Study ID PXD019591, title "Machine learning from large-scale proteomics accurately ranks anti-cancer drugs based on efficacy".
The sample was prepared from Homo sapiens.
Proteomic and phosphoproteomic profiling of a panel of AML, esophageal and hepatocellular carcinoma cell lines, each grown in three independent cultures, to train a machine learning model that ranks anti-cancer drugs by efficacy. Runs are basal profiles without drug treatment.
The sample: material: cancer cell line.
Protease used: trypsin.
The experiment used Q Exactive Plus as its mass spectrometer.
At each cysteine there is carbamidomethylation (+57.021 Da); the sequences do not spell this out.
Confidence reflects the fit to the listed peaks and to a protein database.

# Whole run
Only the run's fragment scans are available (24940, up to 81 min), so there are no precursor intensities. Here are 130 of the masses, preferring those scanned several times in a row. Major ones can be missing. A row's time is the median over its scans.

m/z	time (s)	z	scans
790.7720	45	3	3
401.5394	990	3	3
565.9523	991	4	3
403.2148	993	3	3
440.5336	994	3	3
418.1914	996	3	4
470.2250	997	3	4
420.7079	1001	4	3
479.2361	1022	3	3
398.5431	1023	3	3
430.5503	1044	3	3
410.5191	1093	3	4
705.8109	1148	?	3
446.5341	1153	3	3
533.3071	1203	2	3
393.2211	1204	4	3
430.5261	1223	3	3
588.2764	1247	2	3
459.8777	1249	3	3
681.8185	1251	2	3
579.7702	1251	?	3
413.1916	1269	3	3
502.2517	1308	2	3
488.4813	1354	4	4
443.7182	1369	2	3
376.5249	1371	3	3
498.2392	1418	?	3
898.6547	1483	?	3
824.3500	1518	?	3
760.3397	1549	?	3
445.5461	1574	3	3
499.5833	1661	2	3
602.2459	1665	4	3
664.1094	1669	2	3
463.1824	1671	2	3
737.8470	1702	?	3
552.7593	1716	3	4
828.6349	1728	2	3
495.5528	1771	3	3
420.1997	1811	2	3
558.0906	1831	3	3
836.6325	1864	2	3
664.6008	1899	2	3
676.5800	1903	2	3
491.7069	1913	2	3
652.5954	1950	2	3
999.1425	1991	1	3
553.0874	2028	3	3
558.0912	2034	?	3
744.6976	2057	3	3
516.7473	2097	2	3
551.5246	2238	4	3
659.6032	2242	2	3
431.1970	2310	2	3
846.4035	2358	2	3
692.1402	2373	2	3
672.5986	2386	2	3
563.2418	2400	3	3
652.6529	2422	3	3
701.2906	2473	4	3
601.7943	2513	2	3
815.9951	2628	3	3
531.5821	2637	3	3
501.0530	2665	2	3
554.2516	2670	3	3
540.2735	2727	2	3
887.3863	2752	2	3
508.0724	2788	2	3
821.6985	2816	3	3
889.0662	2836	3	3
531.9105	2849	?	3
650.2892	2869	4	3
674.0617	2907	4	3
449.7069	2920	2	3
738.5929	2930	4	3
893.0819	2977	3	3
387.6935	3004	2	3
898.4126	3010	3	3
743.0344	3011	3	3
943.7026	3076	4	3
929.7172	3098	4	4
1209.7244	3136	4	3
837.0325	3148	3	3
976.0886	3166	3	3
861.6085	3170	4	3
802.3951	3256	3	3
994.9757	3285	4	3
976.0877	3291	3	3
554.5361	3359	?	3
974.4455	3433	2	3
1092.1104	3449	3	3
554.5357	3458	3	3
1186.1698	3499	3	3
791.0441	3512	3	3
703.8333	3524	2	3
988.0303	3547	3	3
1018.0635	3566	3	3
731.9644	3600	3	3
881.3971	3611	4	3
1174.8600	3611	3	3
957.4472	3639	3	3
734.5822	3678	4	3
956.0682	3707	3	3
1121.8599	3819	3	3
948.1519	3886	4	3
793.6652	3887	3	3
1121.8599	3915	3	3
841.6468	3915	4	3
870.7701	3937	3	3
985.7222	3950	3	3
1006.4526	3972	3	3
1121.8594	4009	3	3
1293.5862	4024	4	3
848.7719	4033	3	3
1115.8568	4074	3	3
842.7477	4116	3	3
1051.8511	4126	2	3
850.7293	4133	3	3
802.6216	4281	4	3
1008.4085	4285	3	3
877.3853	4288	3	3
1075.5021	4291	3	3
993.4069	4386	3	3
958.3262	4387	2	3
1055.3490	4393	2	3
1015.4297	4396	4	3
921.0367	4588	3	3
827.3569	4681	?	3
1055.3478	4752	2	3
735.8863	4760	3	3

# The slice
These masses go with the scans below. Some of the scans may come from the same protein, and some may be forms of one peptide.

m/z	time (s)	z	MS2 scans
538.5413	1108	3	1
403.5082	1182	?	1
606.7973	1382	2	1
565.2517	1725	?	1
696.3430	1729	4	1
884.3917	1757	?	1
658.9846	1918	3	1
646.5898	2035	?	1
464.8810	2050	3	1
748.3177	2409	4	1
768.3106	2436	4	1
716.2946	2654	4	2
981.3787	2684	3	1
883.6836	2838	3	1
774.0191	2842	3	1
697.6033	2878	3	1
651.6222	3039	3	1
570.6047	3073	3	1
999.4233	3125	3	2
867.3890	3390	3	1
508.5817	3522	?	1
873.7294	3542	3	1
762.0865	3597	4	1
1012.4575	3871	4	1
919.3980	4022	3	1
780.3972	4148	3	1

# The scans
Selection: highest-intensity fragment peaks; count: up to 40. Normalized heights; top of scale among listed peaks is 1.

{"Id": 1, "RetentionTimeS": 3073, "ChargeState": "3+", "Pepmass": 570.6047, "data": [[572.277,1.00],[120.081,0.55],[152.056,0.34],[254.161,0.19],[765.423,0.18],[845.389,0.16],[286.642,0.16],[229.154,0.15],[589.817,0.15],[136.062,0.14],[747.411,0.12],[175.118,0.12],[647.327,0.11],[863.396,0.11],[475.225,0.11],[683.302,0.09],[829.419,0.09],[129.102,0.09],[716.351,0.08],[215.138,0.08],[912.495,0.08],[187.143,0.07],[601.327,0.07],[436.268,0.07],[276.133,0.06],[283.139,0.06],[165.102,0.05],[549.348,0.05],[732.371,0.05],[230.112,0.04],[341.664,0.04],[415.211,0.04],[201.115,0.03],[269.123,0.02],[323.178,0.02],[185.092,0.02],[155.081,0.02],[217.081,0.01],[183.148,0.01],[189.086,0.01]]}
Peak assignments: 120.081 [immonium F] | 155.081 [int(PG)] | 175.118 [y1] | 189.086 [int(SE-CO)] | 217.081 [int(SE)] | 254.161 [b2] | 269.123 [int(PGN)] | 276.133 [int(FQ)] | 283.139 [int(QPG)] | 286.642 [y5²⁺] | 323.178 [b3-H3PO4] | 341.664 [y6-H2O²⁺] | 436.268 [b4-H3PO4] | 475.225 [y4] | 549.348 [b5-H3PO4] | 572.277 [y5] | 647.327 [b5] | 683.302 [y6-NH3] | 716.351 [b6-H2O] | 765.423 [b7-H3PO4] | 845.389 [b7-H2O] | 863.396 [b7] | 912.495 [b8-H3PO4]
Interpretation: RPS(+79.97)LLSEFQPGNER
Probability correct: 0.99
Next best: none close
From: Nuclear receptor corepressor 2 (NCOR2, Q9Y618)

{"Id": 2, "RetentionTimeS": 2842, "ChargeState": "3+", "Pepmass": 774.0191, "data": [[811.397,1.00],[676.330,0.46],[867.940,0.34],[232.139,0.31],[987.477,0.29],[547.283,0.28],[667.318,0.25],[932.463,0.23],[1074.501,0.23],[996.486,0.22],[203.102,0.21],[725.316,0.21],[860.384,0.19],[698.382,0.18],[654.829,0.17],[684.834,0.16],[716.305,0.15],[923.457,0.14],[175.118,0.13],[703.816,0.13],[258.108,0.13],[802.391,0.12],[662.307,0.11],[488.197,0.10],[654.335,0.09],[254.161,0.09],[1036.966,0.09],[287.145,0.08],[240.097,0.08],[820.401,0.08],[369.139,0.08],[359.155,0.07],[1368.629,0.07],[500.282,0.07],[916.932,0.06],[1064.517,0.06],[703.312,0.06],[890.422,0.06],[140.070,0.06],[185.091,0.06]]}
Peak assignments: 175.118 [y1] | 185.091 [int(PS)] | 203.102 [a2] | 232.139 [y2] | 240.097 [int(EQ-H2O)] | 254.161 [int(PR)] | 258.108 [int(EQ)] | 359.155 [b3] | 488.197 [b4] | 547.283 [y5] | 662.307 [y6] | 811.397 [y15-H3PO4²⁺] | 860.384 [y15²⁺] | 867.940 [y16-H3PO4²⁺] | 890.422 [y8] | 916.932 [y16²⁺] | 932.463 [y17-H3PO4²⁺] | 996.486 [y18-H3PO4²⁺] | 1036.966 [y18-NH3²⁺] | 1074.501 [y10] | 1368.629 [y13-H3PO4]
Interpretation: TEQELPRPQS(+79.97)PSDLDSLDGR
Probability correct: 0.98
Next best: none close
From: Atrophin-1 (ATN1, P54259)

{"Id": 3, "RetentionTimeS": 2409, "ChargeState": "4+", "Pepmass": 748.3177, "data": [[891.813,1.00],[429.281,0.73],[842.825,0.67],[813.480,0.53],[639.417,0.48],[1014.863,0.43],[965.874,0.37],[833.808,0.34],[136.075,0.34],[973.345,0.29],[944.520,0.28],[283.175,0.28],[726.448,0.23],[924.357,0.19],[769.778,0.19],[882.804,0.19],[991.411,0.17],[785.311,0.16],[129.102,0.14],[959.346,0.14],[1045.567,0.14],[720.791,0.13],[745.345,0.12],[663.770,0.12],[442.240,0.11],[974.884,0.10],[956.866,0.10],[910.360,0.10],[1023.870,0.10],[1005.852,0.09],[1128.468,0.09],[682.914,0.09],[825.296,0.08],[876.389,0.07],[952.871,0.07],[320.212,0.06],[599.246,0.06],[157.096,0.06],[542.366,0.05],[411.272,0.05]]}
Peak assignments: 129.102 [y1-H2O] | 136.075 [immonium Y] | 283.175 [int(PGK)] | 320.212 [y6²⁺] | 411.272 [y4-H2O] | 429.281 [y4] | 442.240 [b4] | 542.366 [y5] | 599.246 [b11-H3PO4²⁺] | 639.417 [y6] | 663.770 [b12-H3PO4²⁺] | 682.914 [b17³⁺] | 720.791 [b13-H3PO4²⁺] | 726.448 [y7] | 745.345 [b7] | 769.778 [b13²⁺] | 785.311 [b14-H3PO4²⁺] | 813.480 [y8] | 825.296 [b14-H2O²⁺] | 842.825 [b15-H3PO4²⁺] | 876.389 [b8] | 882.804 [b15-H2O²⁺] | 891.813 [b15²⁺] | 924.357 [b16-H3PO4²⁺] | 944.520 [y9] | 973.345 [b16²⁺] | 974.884 [b17-H3PO4²⁺] | 991.411 [b9] | 1014.863 [b17-H2O²⁺] | 1023.870 [b17²⁺] | 1045.567 [y10] | 1128.468 [b10]
Interpretation: GRLDSSEMDHS(+79.97)ENEDYTMSSPLPGKK
Probability correct: 0.99
Next best: none close
From: Sister chromatid cohesion protein PDS5 homolog B (PDS5B, Q9NTI5)

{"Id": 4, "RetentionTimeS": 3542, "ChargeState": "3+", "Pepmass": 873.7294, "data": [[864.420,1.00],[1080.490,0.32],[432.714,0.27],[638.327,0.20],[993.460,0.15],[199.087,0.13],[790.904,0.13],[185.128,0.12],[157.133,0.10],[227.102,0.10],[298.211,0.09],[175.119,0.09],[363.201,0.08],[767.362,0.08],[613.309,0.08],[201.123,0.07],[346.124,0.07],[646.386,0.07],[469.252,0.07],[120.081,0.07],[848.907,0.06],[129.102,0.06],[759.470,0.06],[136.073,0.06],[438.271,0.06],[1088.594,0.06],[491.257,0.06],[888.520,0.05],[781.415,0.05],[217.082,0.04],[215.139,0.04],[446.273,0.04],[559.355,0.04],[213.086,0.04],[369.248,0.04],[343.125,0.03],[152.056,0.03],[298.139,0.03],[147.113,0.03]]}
Peak assignments: 120.081 [immonium F] | 157.133 [a2] | 175.119 [y1] | 185.128 [b2] | 201.123 [int(SI)] | 217.082 [int(ES)] | 227.102 [int(EP)] | 298.211 [b3] | 346.124 [int(TED)] | 363.201 [y3] | 369.248 [b4] | 432.714 [y7²⁺] | 438.271 [b5-H3PO4] | 491.257 [y4] | 638.327 [y5] | 767.362 [y6] | 864.420 [y7] | 993.460 [y8] | 1080.490 [y9]
Interpretation: AILAS(+79.97)ESSIETEDLSEPEFQSTR
Probability correct: 0.35
Next best: AILASESS(+79.97)IETEDLSEPEFQSTR 0.25; AILASES(+79.97)SIETEDLSEPEFQSTR 0.20; AILASESSIET(+79.97)EDLSEPEFQSTR 0.15
The doubt is over which residue is modified.
From: KICSTOR complex protein SZT2 (SZT2, Q5T011)

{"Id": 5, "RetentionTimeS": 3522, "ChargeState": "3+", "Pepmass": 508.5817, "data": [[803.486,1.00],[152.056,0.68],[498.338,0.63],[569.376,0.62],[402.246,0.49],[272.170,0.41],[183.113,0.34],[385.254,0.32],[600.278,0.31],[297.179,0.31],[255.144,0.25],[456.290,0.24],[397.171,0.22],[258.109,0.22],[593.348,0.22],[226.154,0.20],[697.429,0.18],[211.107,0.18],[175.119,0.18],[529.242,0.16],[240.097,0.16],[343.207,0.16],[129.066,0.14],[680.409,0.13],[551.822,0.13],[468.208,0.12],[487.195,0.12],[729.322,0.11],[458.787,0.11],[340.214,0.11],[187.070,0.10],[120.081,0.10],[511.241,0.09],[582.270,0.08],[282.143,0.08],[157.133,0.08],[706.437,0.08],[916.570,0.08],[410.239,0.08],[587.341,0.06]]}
Peak assignments: 175.119 [y1] | 240.097 [int(GAE-H2O)] | 255.144 [y2-NH3] | 258.109 [int(GAE)] | 272.170 [y2] | 385.254 [y3] | 498.338 [y4] | 529.242 [b6-H3PO4] | 569.376 [y5] | 600.278 [b7-H3PO4] | 680.409 [y6-NH3] | 697.429 [y6] | 729.322 [b8-H3PO4]
Interpretation: IGS(+79.97)MTGAEQALLPR
Probability correct: 0.55
Next best: IGSMT(+79.97)GAEQALLPR 0.45
The doubt is over which residue is modified.
From: Anion exchange protein 2 (SLC4A2, P04920)

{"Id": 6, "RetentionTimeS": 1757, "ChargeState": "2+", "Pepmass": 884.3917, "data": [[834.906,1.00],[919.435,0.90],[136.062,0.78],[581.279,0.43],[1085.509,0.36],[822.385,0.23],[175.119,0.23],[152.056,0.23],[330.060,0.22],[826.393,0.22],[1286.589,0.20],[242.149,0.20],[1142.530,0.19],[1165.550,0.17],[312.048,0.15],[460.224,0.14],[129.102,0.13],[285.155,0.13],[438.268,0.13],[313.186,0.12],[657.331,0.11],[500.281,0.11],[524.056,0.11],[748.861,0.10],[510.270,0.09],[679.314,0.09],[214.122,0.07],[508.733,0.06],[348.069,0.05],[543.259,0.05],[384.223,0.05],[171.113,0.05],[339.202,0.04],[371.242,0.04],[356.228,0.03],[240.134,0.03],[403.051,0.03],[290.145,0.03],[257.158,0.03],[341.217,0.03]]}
Peak assignments: 171.113 [b2] | 175.119 [y1] | 242.149 [b3] | 285.155 [int(AAAA)] | 290.145 [y2] | 313.186 [b4] | 356.228 [a5] | 384.223 [b5] | 460.224 [y9²⁺] | 510.270 [b7-H2O] | 543.259 [y11-H3PO4²⁺] | 581.279 [y5] | 679.314 [y15-H3PO4²⁺] | 822.385 [y8] | 919.435 [y9] | 1085.509 [y11-H3PO4] | 1142.530 [y12-H3PO4] | 1286.589 [y14-H3PO4]
Interpretation: VAAAAGSGPS(+79.97)PPGSPGHDR
Probability correct: 0.99
Next best: none close
From: Phosphatidylinositol 4-kinase type 2-alpha (PI4K2A, Q9BTU6)

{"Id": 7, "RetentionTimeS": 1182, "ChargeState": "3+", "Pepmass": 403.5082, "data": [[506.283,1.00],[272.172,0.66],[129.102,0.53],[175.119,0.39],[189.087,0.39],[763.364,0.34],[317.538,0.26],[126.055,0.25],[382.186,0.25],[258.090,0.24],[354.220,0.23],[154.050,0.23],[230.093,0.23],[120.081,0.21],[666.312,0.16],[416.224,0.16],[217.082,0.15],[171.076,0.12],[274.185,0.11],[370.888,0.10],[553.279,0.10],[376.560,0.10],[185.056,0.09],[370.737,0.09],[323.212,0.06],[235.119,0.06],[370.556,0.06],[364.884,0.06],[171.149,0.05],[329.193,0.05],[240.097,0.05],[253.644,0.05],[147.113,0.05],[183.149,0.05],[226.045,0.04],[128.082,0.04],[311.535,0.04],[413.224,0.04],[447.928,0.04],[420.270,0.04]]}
Peak assignments: 175.119 [y1] | 189.087 [a2] | 217.082 [b2] | 230.093 [int(PC-CO)] | 235.119 [int(PH)] | 253.644 [y4²⁺] | 258.090 [int(PC)] | 272.172 [y2] | 382.186 [y6²⁺] | 506.283 [y4] | 666.312 [y5] | 763.364 [y6]
Interpretation: SEDNPCPHPR
Probability correct: 0.99
Next best: none close
From: Neutrophil elastase (ELANE, P08246)

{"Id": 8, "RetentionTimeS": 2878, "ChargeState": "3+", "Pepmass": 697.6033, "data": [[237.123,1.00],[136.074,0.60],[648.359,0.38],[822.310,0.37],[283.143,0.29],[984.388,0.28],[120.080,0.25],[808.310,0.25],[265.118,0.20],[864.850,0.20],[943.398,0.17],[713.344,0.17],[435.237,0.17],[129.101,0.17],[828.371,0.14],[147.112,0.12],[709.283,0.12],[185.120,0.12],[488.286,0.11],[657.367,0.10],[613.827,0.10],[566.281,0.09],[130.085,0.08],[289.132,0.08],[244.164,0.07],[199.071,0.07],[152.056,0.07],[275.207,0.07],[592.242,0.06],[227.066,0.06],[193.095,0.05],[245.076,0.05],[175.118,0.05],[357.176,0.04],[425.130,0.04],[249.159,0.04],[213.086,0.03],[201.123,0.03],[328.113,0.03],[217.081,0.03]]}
Peak assignments: 120.080 [immonium F] | 129.101 [y1-H2O] | 130.085 [y1-NH3] | 136.074 [immonium Y] | 147.112 [y1] | 199.071 [int(TD-H2O)] | 217.081 [int(TD)] | 227.066 [int(DE-H2O)] | 237.123 [a2] | 245.076 [int(DE)] | 265.118 [b2] | 275.207 [y2] | 289.132 [int(CK)] | 357.176 [y5²⁺] | 435.237 [y3] | 566.281 [y4] | 592.242 [y9-H2O²⁺] | 709.283 [y11²⁺] | 713.344 [y5] | 808.310 [y13-H3PO4²⁺] | 828.371 [y6] | 864.850 [y14-H3PO4²⁺] | 943.398 [y7]
Interpretation: TYIS(+79.97)ETDEEDDFMCKK
Probability correct: 0.95
Next best: none close
From: Replication factor C subunit 1 (RFC1, P35251)

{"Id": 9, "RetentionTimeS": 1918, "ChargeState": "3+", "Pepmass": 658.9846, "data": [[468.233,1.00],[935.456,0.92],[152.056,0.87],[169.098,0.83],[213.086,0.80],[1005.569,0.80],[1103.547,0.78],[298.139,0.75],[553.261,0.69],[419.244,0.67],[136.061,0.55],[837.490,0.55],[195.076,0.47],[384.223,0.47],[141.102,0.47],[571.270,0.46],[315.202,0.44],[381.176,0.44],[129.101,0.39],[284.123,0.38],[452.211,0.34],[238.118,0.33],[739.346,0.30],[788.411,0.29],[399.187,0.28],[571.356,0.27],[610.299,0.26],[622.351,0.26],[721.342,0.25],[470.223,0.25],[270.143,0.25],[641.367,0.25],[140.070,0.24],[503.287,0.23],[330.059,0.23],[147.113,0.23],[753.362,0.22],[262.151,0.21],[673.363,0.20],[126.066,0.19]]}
Peak assignments: 129.101 [y1-H2O] | 141.102 [int(AP-CO)] | 147.113 [y1] | 169.098 [int(AP)] | 213.086 [b2-H2O] | 270.143 [int(TAP)] | 284.123 [b3-H2O] | 298.139 [int(PAE)] | 315.202 [y3] | 381.176 [b4-H2O] | 384.223 [y4-H3PO4] | 399.187 [b4] | 419.244 [y8-H3PO4²⁺] | 452.211 [b5-H2O] | 468.233 [y8²⁺] | 470.223 [b5] | 503.287 [y10-H3PO4²⁺] | 571.270 [int(PAETAT)] | 610.299 [y5] | 622.351 [int(PAPVEK)] | 641.367 [y6-H3PO4] | 739.346 [y6] | 753.362 [y14²⁺] | 837.490 [y8-H3PO4] | 935.456 [y8] | 1005.569 [y10-H3PO4] | 1103.547 [y10]
Interpretation: ETAPAETATPAPVEKS(+79.97)PAK
Probability correct: 0.99
Next best: none close
From: Histone H1.5 (H1-5, P16401)

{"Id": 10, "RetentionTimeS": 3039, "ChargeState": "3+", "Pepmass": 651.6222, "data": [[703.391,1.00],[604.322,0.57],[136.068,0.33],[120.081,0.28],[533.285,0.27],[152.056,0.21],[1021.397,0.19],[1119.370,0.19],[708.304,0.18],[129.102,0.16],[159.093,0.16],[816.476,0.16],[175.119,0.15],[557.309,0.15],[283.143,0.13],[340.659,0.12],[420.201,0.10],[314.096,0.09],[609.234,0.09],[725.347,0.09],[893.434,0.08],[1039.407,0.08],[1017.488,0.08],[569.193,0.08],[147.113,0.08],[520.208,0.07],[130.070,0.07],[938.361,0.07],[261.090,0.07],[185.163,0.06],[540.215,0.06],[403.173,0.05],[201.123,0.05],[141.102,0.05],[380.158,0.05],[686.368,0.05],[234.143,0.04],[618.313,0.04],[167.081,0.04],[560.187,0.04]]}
Peak assignments: 175.119 [y1] | 403.173 [y3-NH3] | 420.201 [y3] | 520.208 [b10-H3PO4²⁺] | 533.285 [y4] | 540.215 [b5] | 560.187 [b10-H2O²⁺] | 569.193 [b10²⁺] | 604.322 [y5] | 609.234 [b6-H3PO4] | 686.368 [y6-NH3] | 703.391 [y6] | 708.304 [b7-H3PO4] | 816.476 [y7] | 938.361 [b9-H3PO4] | 1039.407 [b10-H3PO4] | 1119.370 [b10-H2O]
Interpretation: HSNSNS(+79.97)VDDTIVALNMR
Probability correct: 0.90
Next best: HS(+79.97)NSNSVDDTIVALNMR 0.05
The doubt is over which residue is modified.
From: Nuclear pore complex protein Nup98-Nup96 (NUP98, P52948)

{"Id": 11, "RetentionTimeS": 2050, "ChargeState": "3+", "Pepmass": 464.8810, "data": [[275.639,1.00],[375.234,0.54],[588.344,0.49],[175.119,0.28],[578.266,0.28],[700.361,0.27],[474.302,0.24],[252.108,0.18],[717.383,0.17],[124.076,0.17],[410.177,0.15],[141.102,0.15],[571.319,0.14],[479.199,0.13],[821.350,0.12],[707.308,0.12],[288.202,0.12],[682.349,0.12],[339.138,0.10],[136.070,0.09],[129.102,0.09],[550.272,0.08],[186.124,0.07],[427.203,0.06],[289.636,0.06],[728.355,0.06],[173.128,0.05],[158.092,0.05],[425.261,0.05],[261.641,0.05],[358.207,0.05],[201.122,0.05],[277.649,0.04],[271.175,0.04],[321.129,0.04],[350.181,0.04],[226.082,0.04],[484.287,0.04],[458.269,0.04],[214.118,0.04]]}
Peak assignments: 158.092 [y1-NH3] | 173.128 [int(SL-CO)] | 175.119 [y1] | 186.124 [int(NV-CO)] | 201.122 [int(SL)] | 214.118 [int(NV)] | 252.108 [b2] | 271.175 [y2-NH3] | 288.202 [y2] | 289.636 [b6-H3PO4²⁺] | 321.129 [b3-H2O] | 339.138 [b3] | 358.207 [y3-NH3] | 375.234 [y3] | 410.177 [b4] | 474.302 [y4] | 479.199 [b5-H3PO4] | 571.319 [y5-NH3] | 578.266 [b6-H3PO4] | 588.344 [y5] | 700.361 [y6-NH3] | 707.308 [b7-H3PO4] | 717.383 [y6] | 821.350 [b8-H3PO4]
Interpretation: HNSAS(+79.97)VENVSLR
Probability correct: 0.98
Next best: none close
From: Insulin receptor substrate 2 (IRS2, Q9Y4H2)

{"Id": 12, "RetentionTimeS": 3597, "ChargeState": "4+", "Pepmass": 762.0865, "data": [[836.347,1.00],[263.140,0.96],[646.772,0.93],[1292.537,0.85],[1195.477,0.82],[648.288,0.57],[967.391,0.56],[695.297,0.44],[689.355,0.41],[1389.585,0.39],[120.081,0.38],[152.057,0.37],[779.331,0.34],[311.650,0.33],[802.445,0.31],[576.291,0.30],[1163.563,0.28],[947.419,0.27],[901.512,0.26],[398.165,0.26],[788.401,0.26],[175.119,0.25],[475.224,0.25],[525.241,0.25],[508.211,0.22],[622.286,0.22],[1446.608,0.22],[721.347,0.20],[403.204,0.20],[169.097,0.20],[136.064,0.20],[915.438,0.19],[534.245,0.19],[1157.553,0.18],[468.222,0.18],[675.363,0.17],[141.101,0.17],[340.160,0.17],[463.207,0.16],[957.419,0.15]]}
Peak assignments: 120.081 [immonium F] | 141.101 [int(PA-CO)] | 169.097 [int(PA)] | 175.119 [y1] | 340.160 [int(PAGN)] | 403.204 [y3] | 468.222 [int(PAGNQ)] | 525.241 [int(PAGNQG)] | 534.245 [y4] | 646.772 [y11²⁺] | 648.288 [y5] | 695.297 [y12²⁺] | 779.331 [y6] | 836.347 [y7] | 957.419 [y18²⁺] | 967.391 [y8] | 1195.477 [y10] | 1292.537 [y11] | 1389.585 [y12] | 1446.608 [y13]
Interpretation: GAINMGDAFSPAPAGNQGPPPMMGMNMNNR
Probability correct: 0.90
Next best: none close
From: Paraspeckle component 1 (PSPC1, Q8WXF1)

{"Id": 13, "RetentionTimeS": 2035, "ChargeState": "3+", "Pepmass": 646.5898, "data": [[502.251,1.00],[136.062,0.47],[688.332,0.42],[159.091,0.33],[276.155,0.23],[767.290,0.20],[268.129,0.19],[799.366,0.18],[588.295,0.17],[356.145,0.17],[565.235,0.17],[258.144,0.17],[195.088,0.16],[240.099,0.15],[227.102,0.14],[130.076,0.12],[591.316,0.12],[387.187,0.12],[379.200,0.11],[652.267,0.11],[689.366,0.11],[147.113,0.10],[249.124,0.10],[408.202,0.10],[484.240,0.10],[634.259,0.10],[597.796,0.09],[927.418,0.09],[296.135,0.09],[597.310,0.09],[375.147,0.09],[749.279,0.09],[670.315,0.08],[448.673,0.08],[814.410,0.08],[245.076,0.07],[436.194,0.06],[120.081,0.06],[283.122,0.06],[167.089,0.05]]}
Peak assignments: 147.113 [y1] | 159.091 [immonium W] | 195.088 [b2] | 227.102 [int(PE)] | 245.076 [int(DE)] | 258.144 [y2-H2O] | 276.155 [y2] | 283.122 [b6-H3PO4²⁺] | 296.135 [b3] | 356.145 [int(PEE)] | 387.187 [y3-H2O] | 436.194 [b5-H3PO4] | 448.673 [b9-H3PO4²⁺] | 484.240 [y4-H2O] | 502.251 [y4] | 565.235 [b6-H3PO4] | 652.267 [b7-H3PO4] | 670.315 [y5-H2O] | 688.332 [y5] | 767.290 [b13²⁺] | 799.366 [y6-NH3] | 927.418 [y7-NH3]
Interpretation: GHTAS(+79.97)ESDEQQWPEEK
Probability correct: 0.85
Next best: GHTASES(+79.97)DEQQWPEEK 0.10
The doubt is over which residue is modified.
From: Sister chromatid cohesion protein PDS5 homolog B (PDS5B, Q9NTI5)

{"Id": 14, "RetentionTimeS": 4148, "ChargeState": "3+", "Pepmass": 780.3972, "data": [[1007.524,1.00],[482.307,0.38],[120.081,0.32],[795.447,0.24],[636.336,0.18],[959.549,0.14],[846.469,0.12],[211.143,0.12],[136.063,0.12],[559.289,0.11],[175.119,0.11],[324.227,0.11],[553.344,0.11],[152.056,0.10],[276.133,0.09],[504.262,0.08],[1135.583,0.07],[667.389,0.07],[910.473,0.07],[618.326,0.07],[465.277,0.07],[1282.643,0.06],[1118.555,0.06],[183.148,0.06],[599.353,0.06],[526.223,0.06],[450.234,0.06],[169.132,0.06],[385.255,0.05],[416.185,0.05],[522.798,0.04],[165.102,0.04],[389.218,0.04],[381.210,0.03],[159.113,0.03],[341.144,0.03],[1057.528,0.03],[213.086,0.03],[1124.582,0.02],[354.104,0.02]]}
Peak assignments: 120.081 [immonium F] | 175.119 [y1] | 183.148 [int(PL-CO)] | 211.143 [int(PL)] | 213.086 [int(PD)] | 276.133 [int(FQ)] | 324.227 [int(PLL)] | 341.144 [int(QPD)] | 354.104 [b3] | 381.210 [int(PSPV)] | 385.255 [y3] | 389.218 [int(LFQ)] | 465.277 [y4-NH3] | 482.307 [y4] | 504.262 [y9²⁺] | 526.223 [int(PDQNA)] | 553.344 [y5] | 559.289 [y10-H2O²⁺] | 599.353 [int(PLLFQ)] | 636.336 [b7-H3PO4] | 667.389 [y6] | 795.447 [y7] | 846.469 [b9-H3PO4] | 910.473 [y8] | 959.549 [b10-H3PO4] | 1007.524 [y9] | 1057.528 [b10] | 1118.555 [y10-NH3] | 1135.583 [y10] | 1282.643 [y11]
Interpretation: S(+79.97)VSPSPVPLLFQPDQNAPPIR
Probability correct: 0.45
Next best: SVS(+79.97)PSPVPLLFQPDQNAPPIR 0.40; SVSPS(+79.97)PVPLLFQPDQNAPPIR 0.10
The doubt is over which residue is modified.
From: a variant or close relative of Kinesin-like protein KIF23 (KIF23, Q02241)

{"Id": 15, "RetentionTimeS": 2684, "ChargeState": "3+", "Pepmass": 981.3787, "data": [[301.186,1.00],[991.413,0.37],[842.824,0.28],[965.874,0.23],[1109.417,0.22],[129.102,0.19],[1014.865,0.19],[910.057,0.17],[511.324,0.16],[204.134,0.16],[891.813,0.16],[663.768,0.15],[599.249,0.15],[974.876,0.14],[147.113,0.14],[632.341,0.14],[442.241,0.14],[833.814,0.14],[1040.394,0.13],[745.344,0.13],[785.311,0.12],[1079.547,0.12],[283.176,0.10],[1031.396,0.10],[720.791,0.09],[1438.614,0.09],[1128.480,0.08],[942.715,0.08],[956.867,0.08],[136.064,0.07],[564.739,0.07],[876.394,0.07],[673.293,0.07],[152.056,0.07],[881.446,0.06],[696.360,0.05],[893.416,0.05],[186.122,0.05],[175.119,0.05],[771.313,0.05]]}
Compared with scan 3, the neutral mass is about 48.13 Da lighter. Recurring here: scan 3's b4, b7, b8, b9, b10 and b15²⁺.
Peak assignments: 129.102 [y1-H2O] | 147.113 [y1] | 186.122 [y2-H2O] | 204.134 [y2] | 283.176 [y3-H2O] | 301.186 [y3] | 442.241 [b4] | 511.324 [y5] | 564.739 [b10²⁺] | 599.249 [b11-H3PO4²⁺] | 663.768 [b12-H3PO4²⁺] | 720.791 [b13-H3PO4²⁺] | 745.344 [b7] | 785.311 [b14-H3PO4²⁺] | 842.824 [b15-H3PO4²⁺] | 876.394 [b8] | 891.813 [b15²⁺] | 974.876 [b17-H3PO4²⁺] | 991.413 [b9] | 1014.865 [b17-H2O²⁺] | 1040.394 [b18-H3PO4²⁺] | 1128.480 [b10]
Interpretation: GRLDSSEMDHS(+79.97)ENEDYTMSS(+79.97)PLPGK
Probability correct: 0.75
Next best: GRLDSSEMDHS(+79.97)ENEDYTMS(+79.97)SPLPGK 0.10; GRLDSSEMDHS(+79.97)ENEDYT(+79.97)MSSPLPGK 0.10
The doubt is over which residue is modified.
From: Sister chromatid cohesion protein PDS5 homolog B (PDS5B, Q9NTI5)

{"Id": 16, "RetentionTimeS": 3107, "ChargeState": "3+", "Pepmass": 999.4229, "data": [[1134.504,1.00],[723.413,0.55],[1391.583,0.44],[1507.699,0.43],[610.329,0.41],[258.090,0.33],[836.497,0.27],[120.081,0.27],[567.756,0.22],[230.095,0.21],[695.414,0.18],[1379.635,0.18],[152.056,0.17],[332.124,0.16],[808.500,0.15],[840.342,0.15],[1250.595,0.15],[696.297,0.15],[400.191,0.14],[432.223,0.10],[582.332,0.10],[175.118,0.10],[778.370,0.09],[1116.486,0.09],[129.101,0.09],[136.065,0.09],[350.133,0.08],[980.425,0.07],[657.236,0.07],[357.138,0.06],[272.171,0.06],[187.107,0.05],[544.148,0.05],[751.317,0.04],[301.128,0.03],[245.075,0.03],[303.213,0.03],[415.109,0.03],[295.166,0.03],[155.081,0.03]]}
Peak assignments: 155.081 [int(PG)] | 230.095 [int(PC-CO)] | 245.075 [int(DE)] | 258.090 [int(PC)] | 295.166 [y2] | 301.128 [int(HY)] | 357.138 [int(PGSD)] | 400.191 [b3] | 432.223 [y3] | 567.756 [y11²⁺] | 582.332 [a5] | 610.329 [b5] | 695.414 [a6] | 696.297 [y13²⁺] | 723.413 [b6] | 751.317 [y14-H2O²⁺] | 778.370 [y7] | 808.500 [a7] | 836.497 [b7] | 980.425 [y9] | 1116.486 [y11-H2O] | 1134.504 [y11] | 1250.595 [b11-H3PO4] | 1379.635 [b12-H3PO4] | 1391.583 [y13] | 1507.699 [b13-H3PO4]
Interpretation: RNEPIIIS(+79.97)DDDEQPCPGSDTSSAHYI
Probability correct: 0.90
Next best: none close
From: E3 ubiquitin-protein ligase SHPRH (SHPRH, Q149N8)

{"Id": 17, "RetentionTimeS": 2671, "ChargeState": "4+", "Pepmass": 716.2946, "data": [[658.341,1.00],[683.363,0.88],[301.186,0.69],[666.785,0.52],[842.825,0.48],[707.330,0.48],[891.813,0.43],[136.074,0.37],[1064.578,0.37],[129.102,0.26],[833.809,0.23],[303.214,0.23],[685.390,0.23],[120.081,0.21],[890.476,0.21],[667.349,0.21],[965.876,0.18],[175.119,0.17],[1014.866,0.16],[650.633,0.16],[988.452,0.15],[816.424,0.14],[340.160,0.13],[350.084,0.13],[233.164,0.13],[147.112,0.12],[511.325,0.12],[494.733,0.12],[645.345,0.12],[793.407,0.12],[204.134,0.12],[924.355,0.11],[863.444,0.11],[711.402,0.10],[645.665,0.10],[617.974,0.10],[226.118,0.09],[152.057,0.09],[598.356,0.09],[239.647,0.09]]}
Peak assignments: 129.102 [y1-H2O] | 136.074 [immonium Y] | 147.112 [y1] | 204.134 [y2] | 301.186 [y3] | 511.325 [y5] | 598.356 [y6] | 685.390 [y7] | 816.424 [y8] | 842.825 [b15-H3PO4²⁺] | 891.813 [b15²⁺] | 924.355 [b16-H3PO4²⁺] | 1014.866 [b17-H2O²⁺]
Interpretation: GRLDS(+79.97)SEMDHSENEDYTMSSPLPGK
Probability correct: 0.35
Next best: GRLDSS(+79.97)EMDHSENEDYTMSSPLPGK 0.30; GRLDSSEMDHS(+79.97)ENEDYTMSSPLPGK 0.20
The doubt is over which residue is modified.
From: Sister chromatid cohesion protein PDS5 homolog B (PDS5B, Q9NTI5)

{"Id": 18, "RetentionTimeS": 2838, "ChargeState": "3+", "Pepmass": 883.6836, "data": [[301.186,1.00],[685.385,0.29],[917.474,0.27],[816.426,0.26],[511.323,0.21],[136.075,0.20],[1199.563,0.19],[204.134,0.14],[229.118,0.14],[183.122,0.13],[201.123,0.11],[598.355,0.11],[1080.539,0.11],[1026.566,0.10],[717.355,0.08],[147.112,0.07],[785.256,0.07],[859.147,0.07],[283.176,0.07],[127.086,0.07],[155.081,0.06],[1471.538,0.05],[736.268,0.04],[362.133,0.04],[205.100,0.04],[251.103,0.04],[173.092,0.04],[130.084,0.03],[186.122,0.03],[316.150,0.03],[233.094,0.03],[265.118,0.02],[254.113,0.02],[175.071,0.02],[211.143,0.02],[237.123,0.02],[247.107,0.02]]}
Peak assignments: 127.086 [int(PG-CO)] | 130.084 [y1-NH3] | 136.075 [immonium Y] | 147.112 [y1] | 155.081 [int(PG)] | 175.071 [int(SS)] | 186.122 [y2-H2O] | 201.123 [a2] | 204.134 [y2] | 205.100 [int(TM-CO)] | 211.143 [int(PL)] | 229.118 [b2] | 233.094 [int(TM)] | 237.123 [int(YT-CO)] | 247.107 [int(YT-H2O)] | 265.118 [int(YT)] | 283.176 [y3-H2O] | 301.186 [y3] | 316.150 [b3] | 511.323 [y5] | 598.355 [y6] | 685.385 [y7] | 736.268 [b13-H3PO4²⁺] | 785.256 [b13²⁺] | 816.426 [y8] | 917.474 [y9] | 1080.539 [y10]
Interpretation: LDSSEMDHS(+79.97)ENEDYTMSSPLPGK
Probability correct: 0.50
Next best: LDSS(+79.97)EMDHSENEDYTMSSPLPGK 0.45
The doubt is over which residue is modified.
From: Sister chromatid cohesion protein PDS5 homolog B (PDS5B, Q9NTI5)

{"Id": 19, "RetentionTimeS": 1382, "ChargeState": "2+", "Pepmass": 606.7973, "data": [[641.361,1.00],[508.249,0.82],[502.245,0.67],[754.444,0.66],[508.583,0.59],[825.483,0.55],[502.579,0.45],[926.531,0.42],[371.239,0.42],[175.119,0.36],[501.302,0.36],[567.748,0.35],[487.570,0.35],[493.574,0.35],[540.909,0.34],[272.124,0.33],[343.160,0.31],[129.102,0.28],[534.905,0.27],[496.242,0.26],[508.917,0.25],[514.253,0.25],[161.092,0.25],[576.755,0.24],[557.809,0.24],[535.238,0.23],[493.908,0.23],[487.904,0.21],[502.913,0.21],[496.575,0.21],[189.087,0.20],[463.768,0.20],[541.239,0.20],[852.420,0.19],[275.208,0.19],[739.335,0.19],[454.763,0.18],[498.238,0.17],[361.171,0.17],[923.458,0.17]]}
Peak assignments: 129.102 [y1-H2O] | 161.092 [a2] | 189.087 [b2] | 272.124 [b3-H2O] | 275.208 [y2] | 343.160 [b4-H2O] | 361.171 [b4] | 463.768 [y9-H3PO4²⁺] | 501.302 [y4] | 557.809 [precursor-H3PO4²⁺] | 641.361 [y6-H3PO4] | 739.335 [y6] | 754.444 [y7-H3PO4] | 825.483 [y8-H3PO4] | 852.420 [y7] | 923.458 [y8] | 926.531 [y9-H3PO4]
Interpretation: TSTAIAS(+79.97)PEKK
Probability correct: 0.99
Next best: none close
From: Nucleolar protein 58 (NOP58, Q9Y2X3)

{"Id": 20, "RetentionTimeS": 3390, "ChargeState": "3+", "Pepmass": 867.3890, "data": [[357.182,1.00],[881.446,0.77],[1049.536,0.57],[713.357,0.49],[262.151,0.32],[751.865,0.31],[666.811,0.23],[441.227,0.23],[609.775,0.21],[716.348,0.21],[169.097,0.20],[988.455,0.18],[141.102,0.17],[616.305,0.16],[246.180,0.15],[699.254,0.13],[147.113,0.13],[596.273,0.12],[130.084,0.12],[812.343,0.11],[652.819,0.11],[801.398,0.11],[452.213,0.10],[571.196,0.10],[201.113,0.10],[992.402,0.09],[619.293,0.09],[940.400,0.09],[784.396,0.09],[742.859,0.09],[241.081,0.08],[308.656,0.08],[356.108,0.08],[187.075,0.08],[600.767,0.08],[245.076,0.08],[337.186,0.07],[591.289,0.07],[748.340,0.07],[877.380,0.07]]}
Peak assignments: 141.102 [int(PA-CO)] | 169.097 [int(PA)] | 262.151 [y2] | 308.656 [y6²⁺] | 337.186 [int(PAPA)] | 357.182 [y7²⁺] | 441.227 [y9²⁺] | 452.213 [int(PPAAD)] | 571.196 [b6-H3PO4] | 616.305 [y6] | 699.254 [b8-H3PO4] | 713.357 [y7] | 784.396 [y8] | 812.343 [b9-H3PO4] | 881.446 [y9] | 940.400 [b10-H3PO4] | 1049.536 [y11]
Interpretation: AES(+79.97)DGEGALQVDLGEPAPAPPAADSR
Probability correct: 0.90
Next best: none close
From: Splicing factor, arginine/serine-rich 19 (SCAF1, Q9H7N4)

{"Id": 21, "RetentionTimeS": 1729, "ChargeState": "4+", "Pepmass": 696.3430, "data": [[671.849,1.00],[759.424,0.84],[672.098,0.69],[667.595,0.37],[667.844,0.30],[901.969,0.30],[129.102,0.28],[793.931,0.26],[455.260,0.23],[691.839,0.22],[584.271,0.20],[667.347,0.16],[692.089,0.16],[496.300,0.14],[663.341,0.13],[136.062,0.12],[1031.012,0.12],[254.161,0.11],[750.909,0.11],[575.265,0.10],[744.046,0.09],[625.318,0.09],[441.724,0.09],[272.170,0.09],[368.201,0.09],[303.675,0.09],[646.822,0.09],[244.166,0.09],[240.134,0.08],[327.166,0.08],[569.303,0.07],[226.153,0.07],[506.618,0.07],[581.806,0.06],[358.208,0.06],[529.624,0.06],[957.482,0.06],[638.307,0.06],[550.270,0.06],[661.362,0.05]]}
Peak assignments: 129.102 [y1-H2O] | 254.161 [b2] | 303.675 [b5-H2O²⁺] | 358.208 [y3] | 368.201 [b3] | 441.724 [b7²⁺] | 455.260 [y4] | 496.300 [b4] | 506.618 [y13³⁺] | 569.303 [y5] | 584.271 [b10-H3PO4²⁺] | 661.362 [y11²⁺] | 671.849 [precursor-H3PO4⁴⁺] | 672.098 [precursor-H3PO4⁴⁺ isotope] | 691.839 [precursor-H2O⁴⁺] | 692.089 [precursor-NH3⁴⁺] | 750.909 [y13-NH3²⁺] | 759.424 [y13²⁺] | 793.931 [y14-H3PO4²⁺] | 901.969 [y16-H3PO4²⁺] | 1031.012 [y18-H3PO4²⁺]
Interpretation: RPNKQEESES(+79.97)PVERPLKENPPNK
Probability correct: 0.98
Next best: none close
From: SRSF protein kinase 1 (SRPK1, Q96SB4)

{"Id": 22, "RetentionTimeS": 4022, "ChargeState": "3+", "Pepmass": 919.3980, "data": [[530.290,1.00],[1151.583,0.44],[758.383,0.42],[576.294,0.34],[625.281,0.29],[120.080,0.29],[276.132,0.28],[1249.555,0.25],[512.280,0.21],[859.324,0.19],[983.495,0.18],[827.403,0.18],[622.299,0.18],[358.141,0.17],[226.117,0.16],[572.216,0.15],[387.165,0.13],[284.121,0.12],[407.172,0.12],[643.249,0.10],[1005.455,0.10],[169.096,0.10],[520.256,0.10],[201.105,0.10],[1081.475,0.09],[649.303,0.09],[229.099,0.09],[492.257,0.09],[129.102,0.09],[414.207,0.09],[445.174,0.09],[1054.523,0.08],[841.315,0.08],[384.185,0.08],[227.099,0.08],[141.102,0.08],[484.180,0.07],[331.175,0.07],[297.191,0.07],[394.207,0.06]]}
Peak assignments: 120.080 [immonium F] | 129.102 [y1-H2O] | 141.102 [int(PA-CO)] | 169.096 [int(PA)] | 201.105 [int(PM-CO)] | 226.117 [int(PAG)] | 227.099 [int(EP)] | 229.099 [int(PM)] | 276.132 [b3] | 284.121 [int(PEG)] | 358.141 [int(PME)] | 384.185 [int(PGTQ)] | 387.165 [int(MPGT)] | 407.172 [b4] | 414.207 [y8-H3PO4²⁺] | 445.174 [int(SPME)] | 512.280 [y5-H2O] | 520.256 [b5] | 530.290 [y5] | 576.294 [y12-H3PO4²⁺] | 625.281 [y12²⁺] | 649.303 [b6] | 758.383 [y7] | 827.403 [y8-H3PO4] | 983.495 [y10-H3PO4] | 1005.455 [y20-H3PO4²⁺] | 1054.523 [y11-H3PO4] | 1081.475 [y10] | 1151.583 [y12-H3PO4] | 1249.555 [y12]
Interpretation: GAFMLEPEGMSPMEPAGVS(+79.97)PMPGTQK
Probability correct: 0.90
Next best: none close
From: Condensin-2 complex subunit H2 (NCAPH2, Q6IBW4)

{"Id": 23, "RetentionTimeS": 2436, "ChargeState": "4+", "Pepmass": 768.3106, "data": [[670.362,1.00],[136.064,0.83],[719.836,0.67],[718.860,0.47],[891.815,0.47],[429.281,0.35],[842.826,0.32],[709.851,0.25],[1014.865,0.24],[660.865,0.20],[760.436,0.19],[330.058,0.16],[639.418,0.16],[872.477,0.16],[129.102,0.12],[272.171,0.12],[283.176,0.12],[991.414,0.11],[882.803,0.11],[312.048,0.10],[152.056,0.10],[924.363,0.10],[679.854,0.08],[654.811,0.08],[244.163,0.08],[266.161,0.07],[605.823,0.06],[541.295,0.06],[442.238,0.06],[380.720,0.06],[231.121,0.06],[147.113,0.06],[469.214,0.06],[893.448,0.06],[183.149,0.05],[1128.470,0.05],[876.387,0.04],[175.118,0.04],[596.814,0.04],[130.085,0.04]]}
Against scan 3, this peptide measures about 79.97 Da heavier. The peaks in common include scan 3's b4, b8, b9, b10, b15²⁺, y4 and y6. Shifted by that mass: scan 3's y8 to 893.448.
Peak assignments: 129.102 [y1-H2O] | 130.085 [y1-NH3] | 147.113 [y1] | 283.176 [int(PGK)] | 429.281 [y4] | 442.238 [b4] | 639.418 [y6] | 842.826 [b15-H3PO4²⁺] | 876.387 [b8] | 882.803 [b15-H2O²⁺] | 891.815 [b15²⁺] | 893.448 [y8] | 924.363 [b16-H3PO4²⁺] | 991.414 [b9] | 1014.865 [b17-H2O²⁺] | 1128.470 [b10]
Interpretation: GRLDSSEMDHS(+79.97)ENEDYTMSS(+79.97)PLPGKK
Probability correct: 0.65
Next best: GRLDSSEMDHS(+79.97)ENEDYTMS(+79.97)SPLPGKK 0.15
The doubt is over which residue is modified.
From: Sister chromatid cohesion protein PDS5 homolog B (PDS5B, Q9NTI5)

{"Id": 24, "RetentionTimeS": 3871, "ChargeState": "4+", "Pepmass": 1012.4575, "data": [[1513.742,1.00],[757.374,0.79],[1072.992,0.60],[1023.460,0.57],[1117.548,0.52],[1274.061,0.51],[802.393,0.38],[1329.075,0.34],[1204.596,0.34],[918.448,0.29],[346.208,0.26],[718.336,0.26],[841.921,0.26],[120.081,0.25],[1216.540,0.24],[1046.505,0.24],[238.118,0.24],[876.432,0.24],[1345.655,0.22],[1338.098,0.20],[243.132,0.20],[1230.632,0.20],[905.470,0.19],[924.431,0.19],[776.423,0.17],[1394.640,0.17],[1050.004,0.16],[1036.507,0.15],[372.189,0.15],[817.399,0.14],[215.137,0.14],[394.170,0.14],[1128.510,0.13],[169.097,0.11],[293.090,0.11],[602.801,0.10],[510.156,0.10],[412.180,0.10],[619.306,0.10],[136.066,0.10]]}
Peak assignments: 120.081 [immonium F] | 169.097 [int(PA)] | 215.137 [a2] | 243.132 [b2] | 372.189 [b3-H2O] | 602.801 [y11²⁺] | 619.306 [b6] | 776.423 [y7] | 802.393 [y15²⁺] | 905.470 [y8] | 924.431 [y17²⁺] | 1023.460 [y19-H3PO4²⁺] | 1036.507 [y9] | 1072.992 [y20-H3PO4²⁺] | 1204.596 [y11] | 1274.061 [y23-H3PO4²⁺] | 1329.075 [b23²⁺] | 1338.098 [y24-H3PO4²⁺] | 1394.640 [y25-H3PO4²⁺]
Interpretation: ELFASALSNDLLQNCQVS(+79.97)EEDGRGEPAMESSQIVSR
Probability correct: 0.90
Next best: none close
From: Pericentriolar material 1 protein (PCM1, Q15154)

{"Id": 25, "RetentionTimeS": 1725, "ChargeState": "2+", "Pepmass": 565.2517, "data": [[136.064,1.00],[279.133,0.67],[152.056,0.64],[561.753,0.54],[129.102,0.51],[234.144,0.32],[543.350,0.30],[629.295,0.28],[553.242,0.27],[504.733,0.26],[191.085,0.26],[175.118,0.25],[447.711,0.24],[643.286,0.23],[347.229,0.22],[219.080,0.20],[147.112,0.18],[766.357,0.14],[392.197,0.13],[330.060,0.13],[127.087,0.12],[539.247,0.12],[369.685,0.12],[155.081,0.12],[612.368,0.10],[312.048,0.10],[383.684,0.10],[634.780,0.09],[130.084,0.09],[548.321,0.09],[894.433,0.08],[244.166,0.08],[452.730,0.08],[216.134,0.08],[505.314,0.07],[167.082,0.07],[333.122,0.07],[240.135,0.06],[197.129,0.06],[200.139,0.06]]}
Peak assignments: 129.102 [y1-H2O] | 130.084 [y1-NH3] | 147.112 [y1] | 155.081 [b2-CH4SO] | 191.085 [a2] | 216.134 [y2-H2O] | 219.080 [b2] | 234.144 [y2] | 333.122 [b3] | 347.229 [y3] | 543.350 [y5] | 612.368 [y6-H3PO4]
Interpretation: M(+15.99)ANSS(+79.97)PVLSK
Probability correct: 0.90
Next best: M(+15.99)ANS(+79.97)SPVLSK 0.10
The doubt is over which residue is modified.
From: Pre-mRNA-splicing factor CWC25 homolog (CWC25, Q9NXE8)

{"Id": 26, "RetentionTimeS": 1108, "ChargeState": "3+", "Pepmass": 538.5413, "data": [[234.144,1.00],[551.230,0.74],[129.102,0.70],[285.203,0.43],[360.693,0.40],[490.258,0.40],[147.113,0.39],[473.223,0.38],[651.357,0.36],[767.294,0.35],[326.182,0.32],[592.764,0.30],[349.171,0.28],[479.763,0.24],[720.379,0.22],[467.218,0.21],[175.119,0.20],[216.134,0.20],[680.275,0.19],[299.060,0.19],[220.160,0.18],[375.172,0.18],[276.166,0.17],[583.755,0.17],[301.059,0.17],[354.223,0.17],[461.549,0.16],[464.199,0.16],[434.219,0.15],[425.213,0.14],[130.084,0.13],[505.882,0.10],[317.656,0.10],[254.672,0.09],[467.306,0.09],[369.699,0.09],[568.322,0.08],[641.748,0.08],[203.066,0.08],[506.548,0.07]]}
Peak assignments: 129.102 [y1-H2O] | 130.084 [y1-NH3] | 147.113 [y1] | 203.066 [int(DS)] | 216.134 [y2-H2O] | 234.144 [y2] | 285.203 [b2] | 317.656 [b5-H3PO4²⁺] | 349.171 [y3] | 354.223 [b3-H3PO4] | 375.172 [b6-H3PO4²⁺] | 464.199 [y4] | 467.306 [b4-H3PO4] | 505.882 [precursor-H3PO4³⁺] | 551.230 [y5] | 641.748 [b11-H3PO4²⁺] | 680.275 [y6]
Interpretation: RKS(+79.97)LS(+79.97)DSESDDSK
Probability correct: 0.99
Next best: none close
From: Chromobox protein homolog 3 (CBX3, Q13185)

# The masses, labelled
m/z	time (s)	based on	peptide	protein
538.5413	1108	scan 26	RKS(+79.97)LS(+79.97)DSESDDSK	CBX3
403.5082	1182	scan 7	SEDNPCPHPR	ELANE
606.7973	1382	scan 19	TSTAIAS(+79.97)PEKK	NOP58
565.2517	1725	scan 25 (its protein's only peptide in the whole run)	M(+15.99)ANSS(+79.97)PVLSK (site uncertain)	CWC25 (rests on one peptide)
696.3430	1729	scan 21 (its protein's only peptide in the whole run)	RPNKQEESES(+79.97)PVERPLKENPPNK	SRPK1 (rests on one peptide)
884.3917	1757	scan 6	VAAAAGSGPS(+79.97)PPGSPGHDR	PI4K2A
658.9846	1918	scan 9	ETAPAETATPAPVEKS(+79.97)PAK	H1-5
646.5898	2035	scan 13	GHTAS(+79.97)ESDEQQWPEEK (site uncertain)	PDS5B
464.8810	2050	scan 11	HNSAS(+79.97)VENVSLR	IRS2
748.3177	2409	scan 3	GRLDSSEMDHS(+79.97)ENEDYTMSSPLPGKK	PDS5B
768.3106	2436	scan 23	GRLDSSEMDHS(+79.97)ENEDYTMSS(+79.97)PLPGKK (site uncertain)	PDS5B
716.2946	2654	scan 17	GRLDS(+79.97)SEMDHSENEDYTMSSPLPGK (site uncertain)	PDS5B
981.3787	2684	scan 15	GRLDSSEMDHS(+79.97)ENEDYTMSS(+79.97)PLPGK (site uncertain)	PDS5B
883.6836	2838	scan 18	LDSSEMDHS(+79.97)ENEDYTMSSPLPGK (site uncertain)	PDS5B
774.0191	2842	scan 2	TEQELPRPQS(+79.97)PSDLDSLDGR	ATN1
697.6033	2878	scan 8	TYIS(+79.97)ETDEEDDFMCKK	RFC1
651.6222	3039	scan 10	HSNSNS(+79.97)VDDTIVALNMR (site uncertain)	NUP98
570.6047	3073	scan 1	RPS(+79.97)LLSEFQPGNER	NCOR2
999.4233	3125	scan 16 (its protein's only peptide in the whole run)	RNEPIIIS(+79.97)DDDEQPCPGSDTSSAHYI	SHPRH (rests on one peptide)
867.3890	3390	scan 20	AES(+79.97)DGEGALQVDLGEPAPAPPAADSR	SCAF1
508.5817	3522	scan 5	IGS(+79.97)MTGAEQALLPR (site uncertain)	SLC4A2
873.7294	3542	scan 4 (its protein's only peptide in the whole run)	AILAS(+79.97)ESSIETEDLSEPEFQSTR (site uncertain)	SZT2 (rests on one peptide)
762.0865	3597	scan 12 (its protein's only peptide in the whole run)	GAINMGDAFSPAPAGNQGPPPMMGMNMNNR	PSPC1 (rests on one peptide)
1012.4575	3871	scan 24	ELFASALSNDLLQNCQVS(+79.97)EEDGRGEPAMESSQIVSR	PCM1
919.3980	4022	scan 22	GAFMLEPEGMSPMEPAGVS(+79.97)PMPGTQK	NCAPH2
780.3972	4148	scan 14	S(+79.97)VSPSPVPLLFQPDQNAPPIR (site uncertain)	a variant or close relative of KIF23

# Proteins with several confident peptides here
- Scans 3, 13, 15, 17, 18 and 23: 4 peptides of Sister chromatid cohesion protein PDS5 homolog B (PDS5B, Q9NTI5). These scans cover residues 1172-1197 and 1253-1268 of its 1447 residues.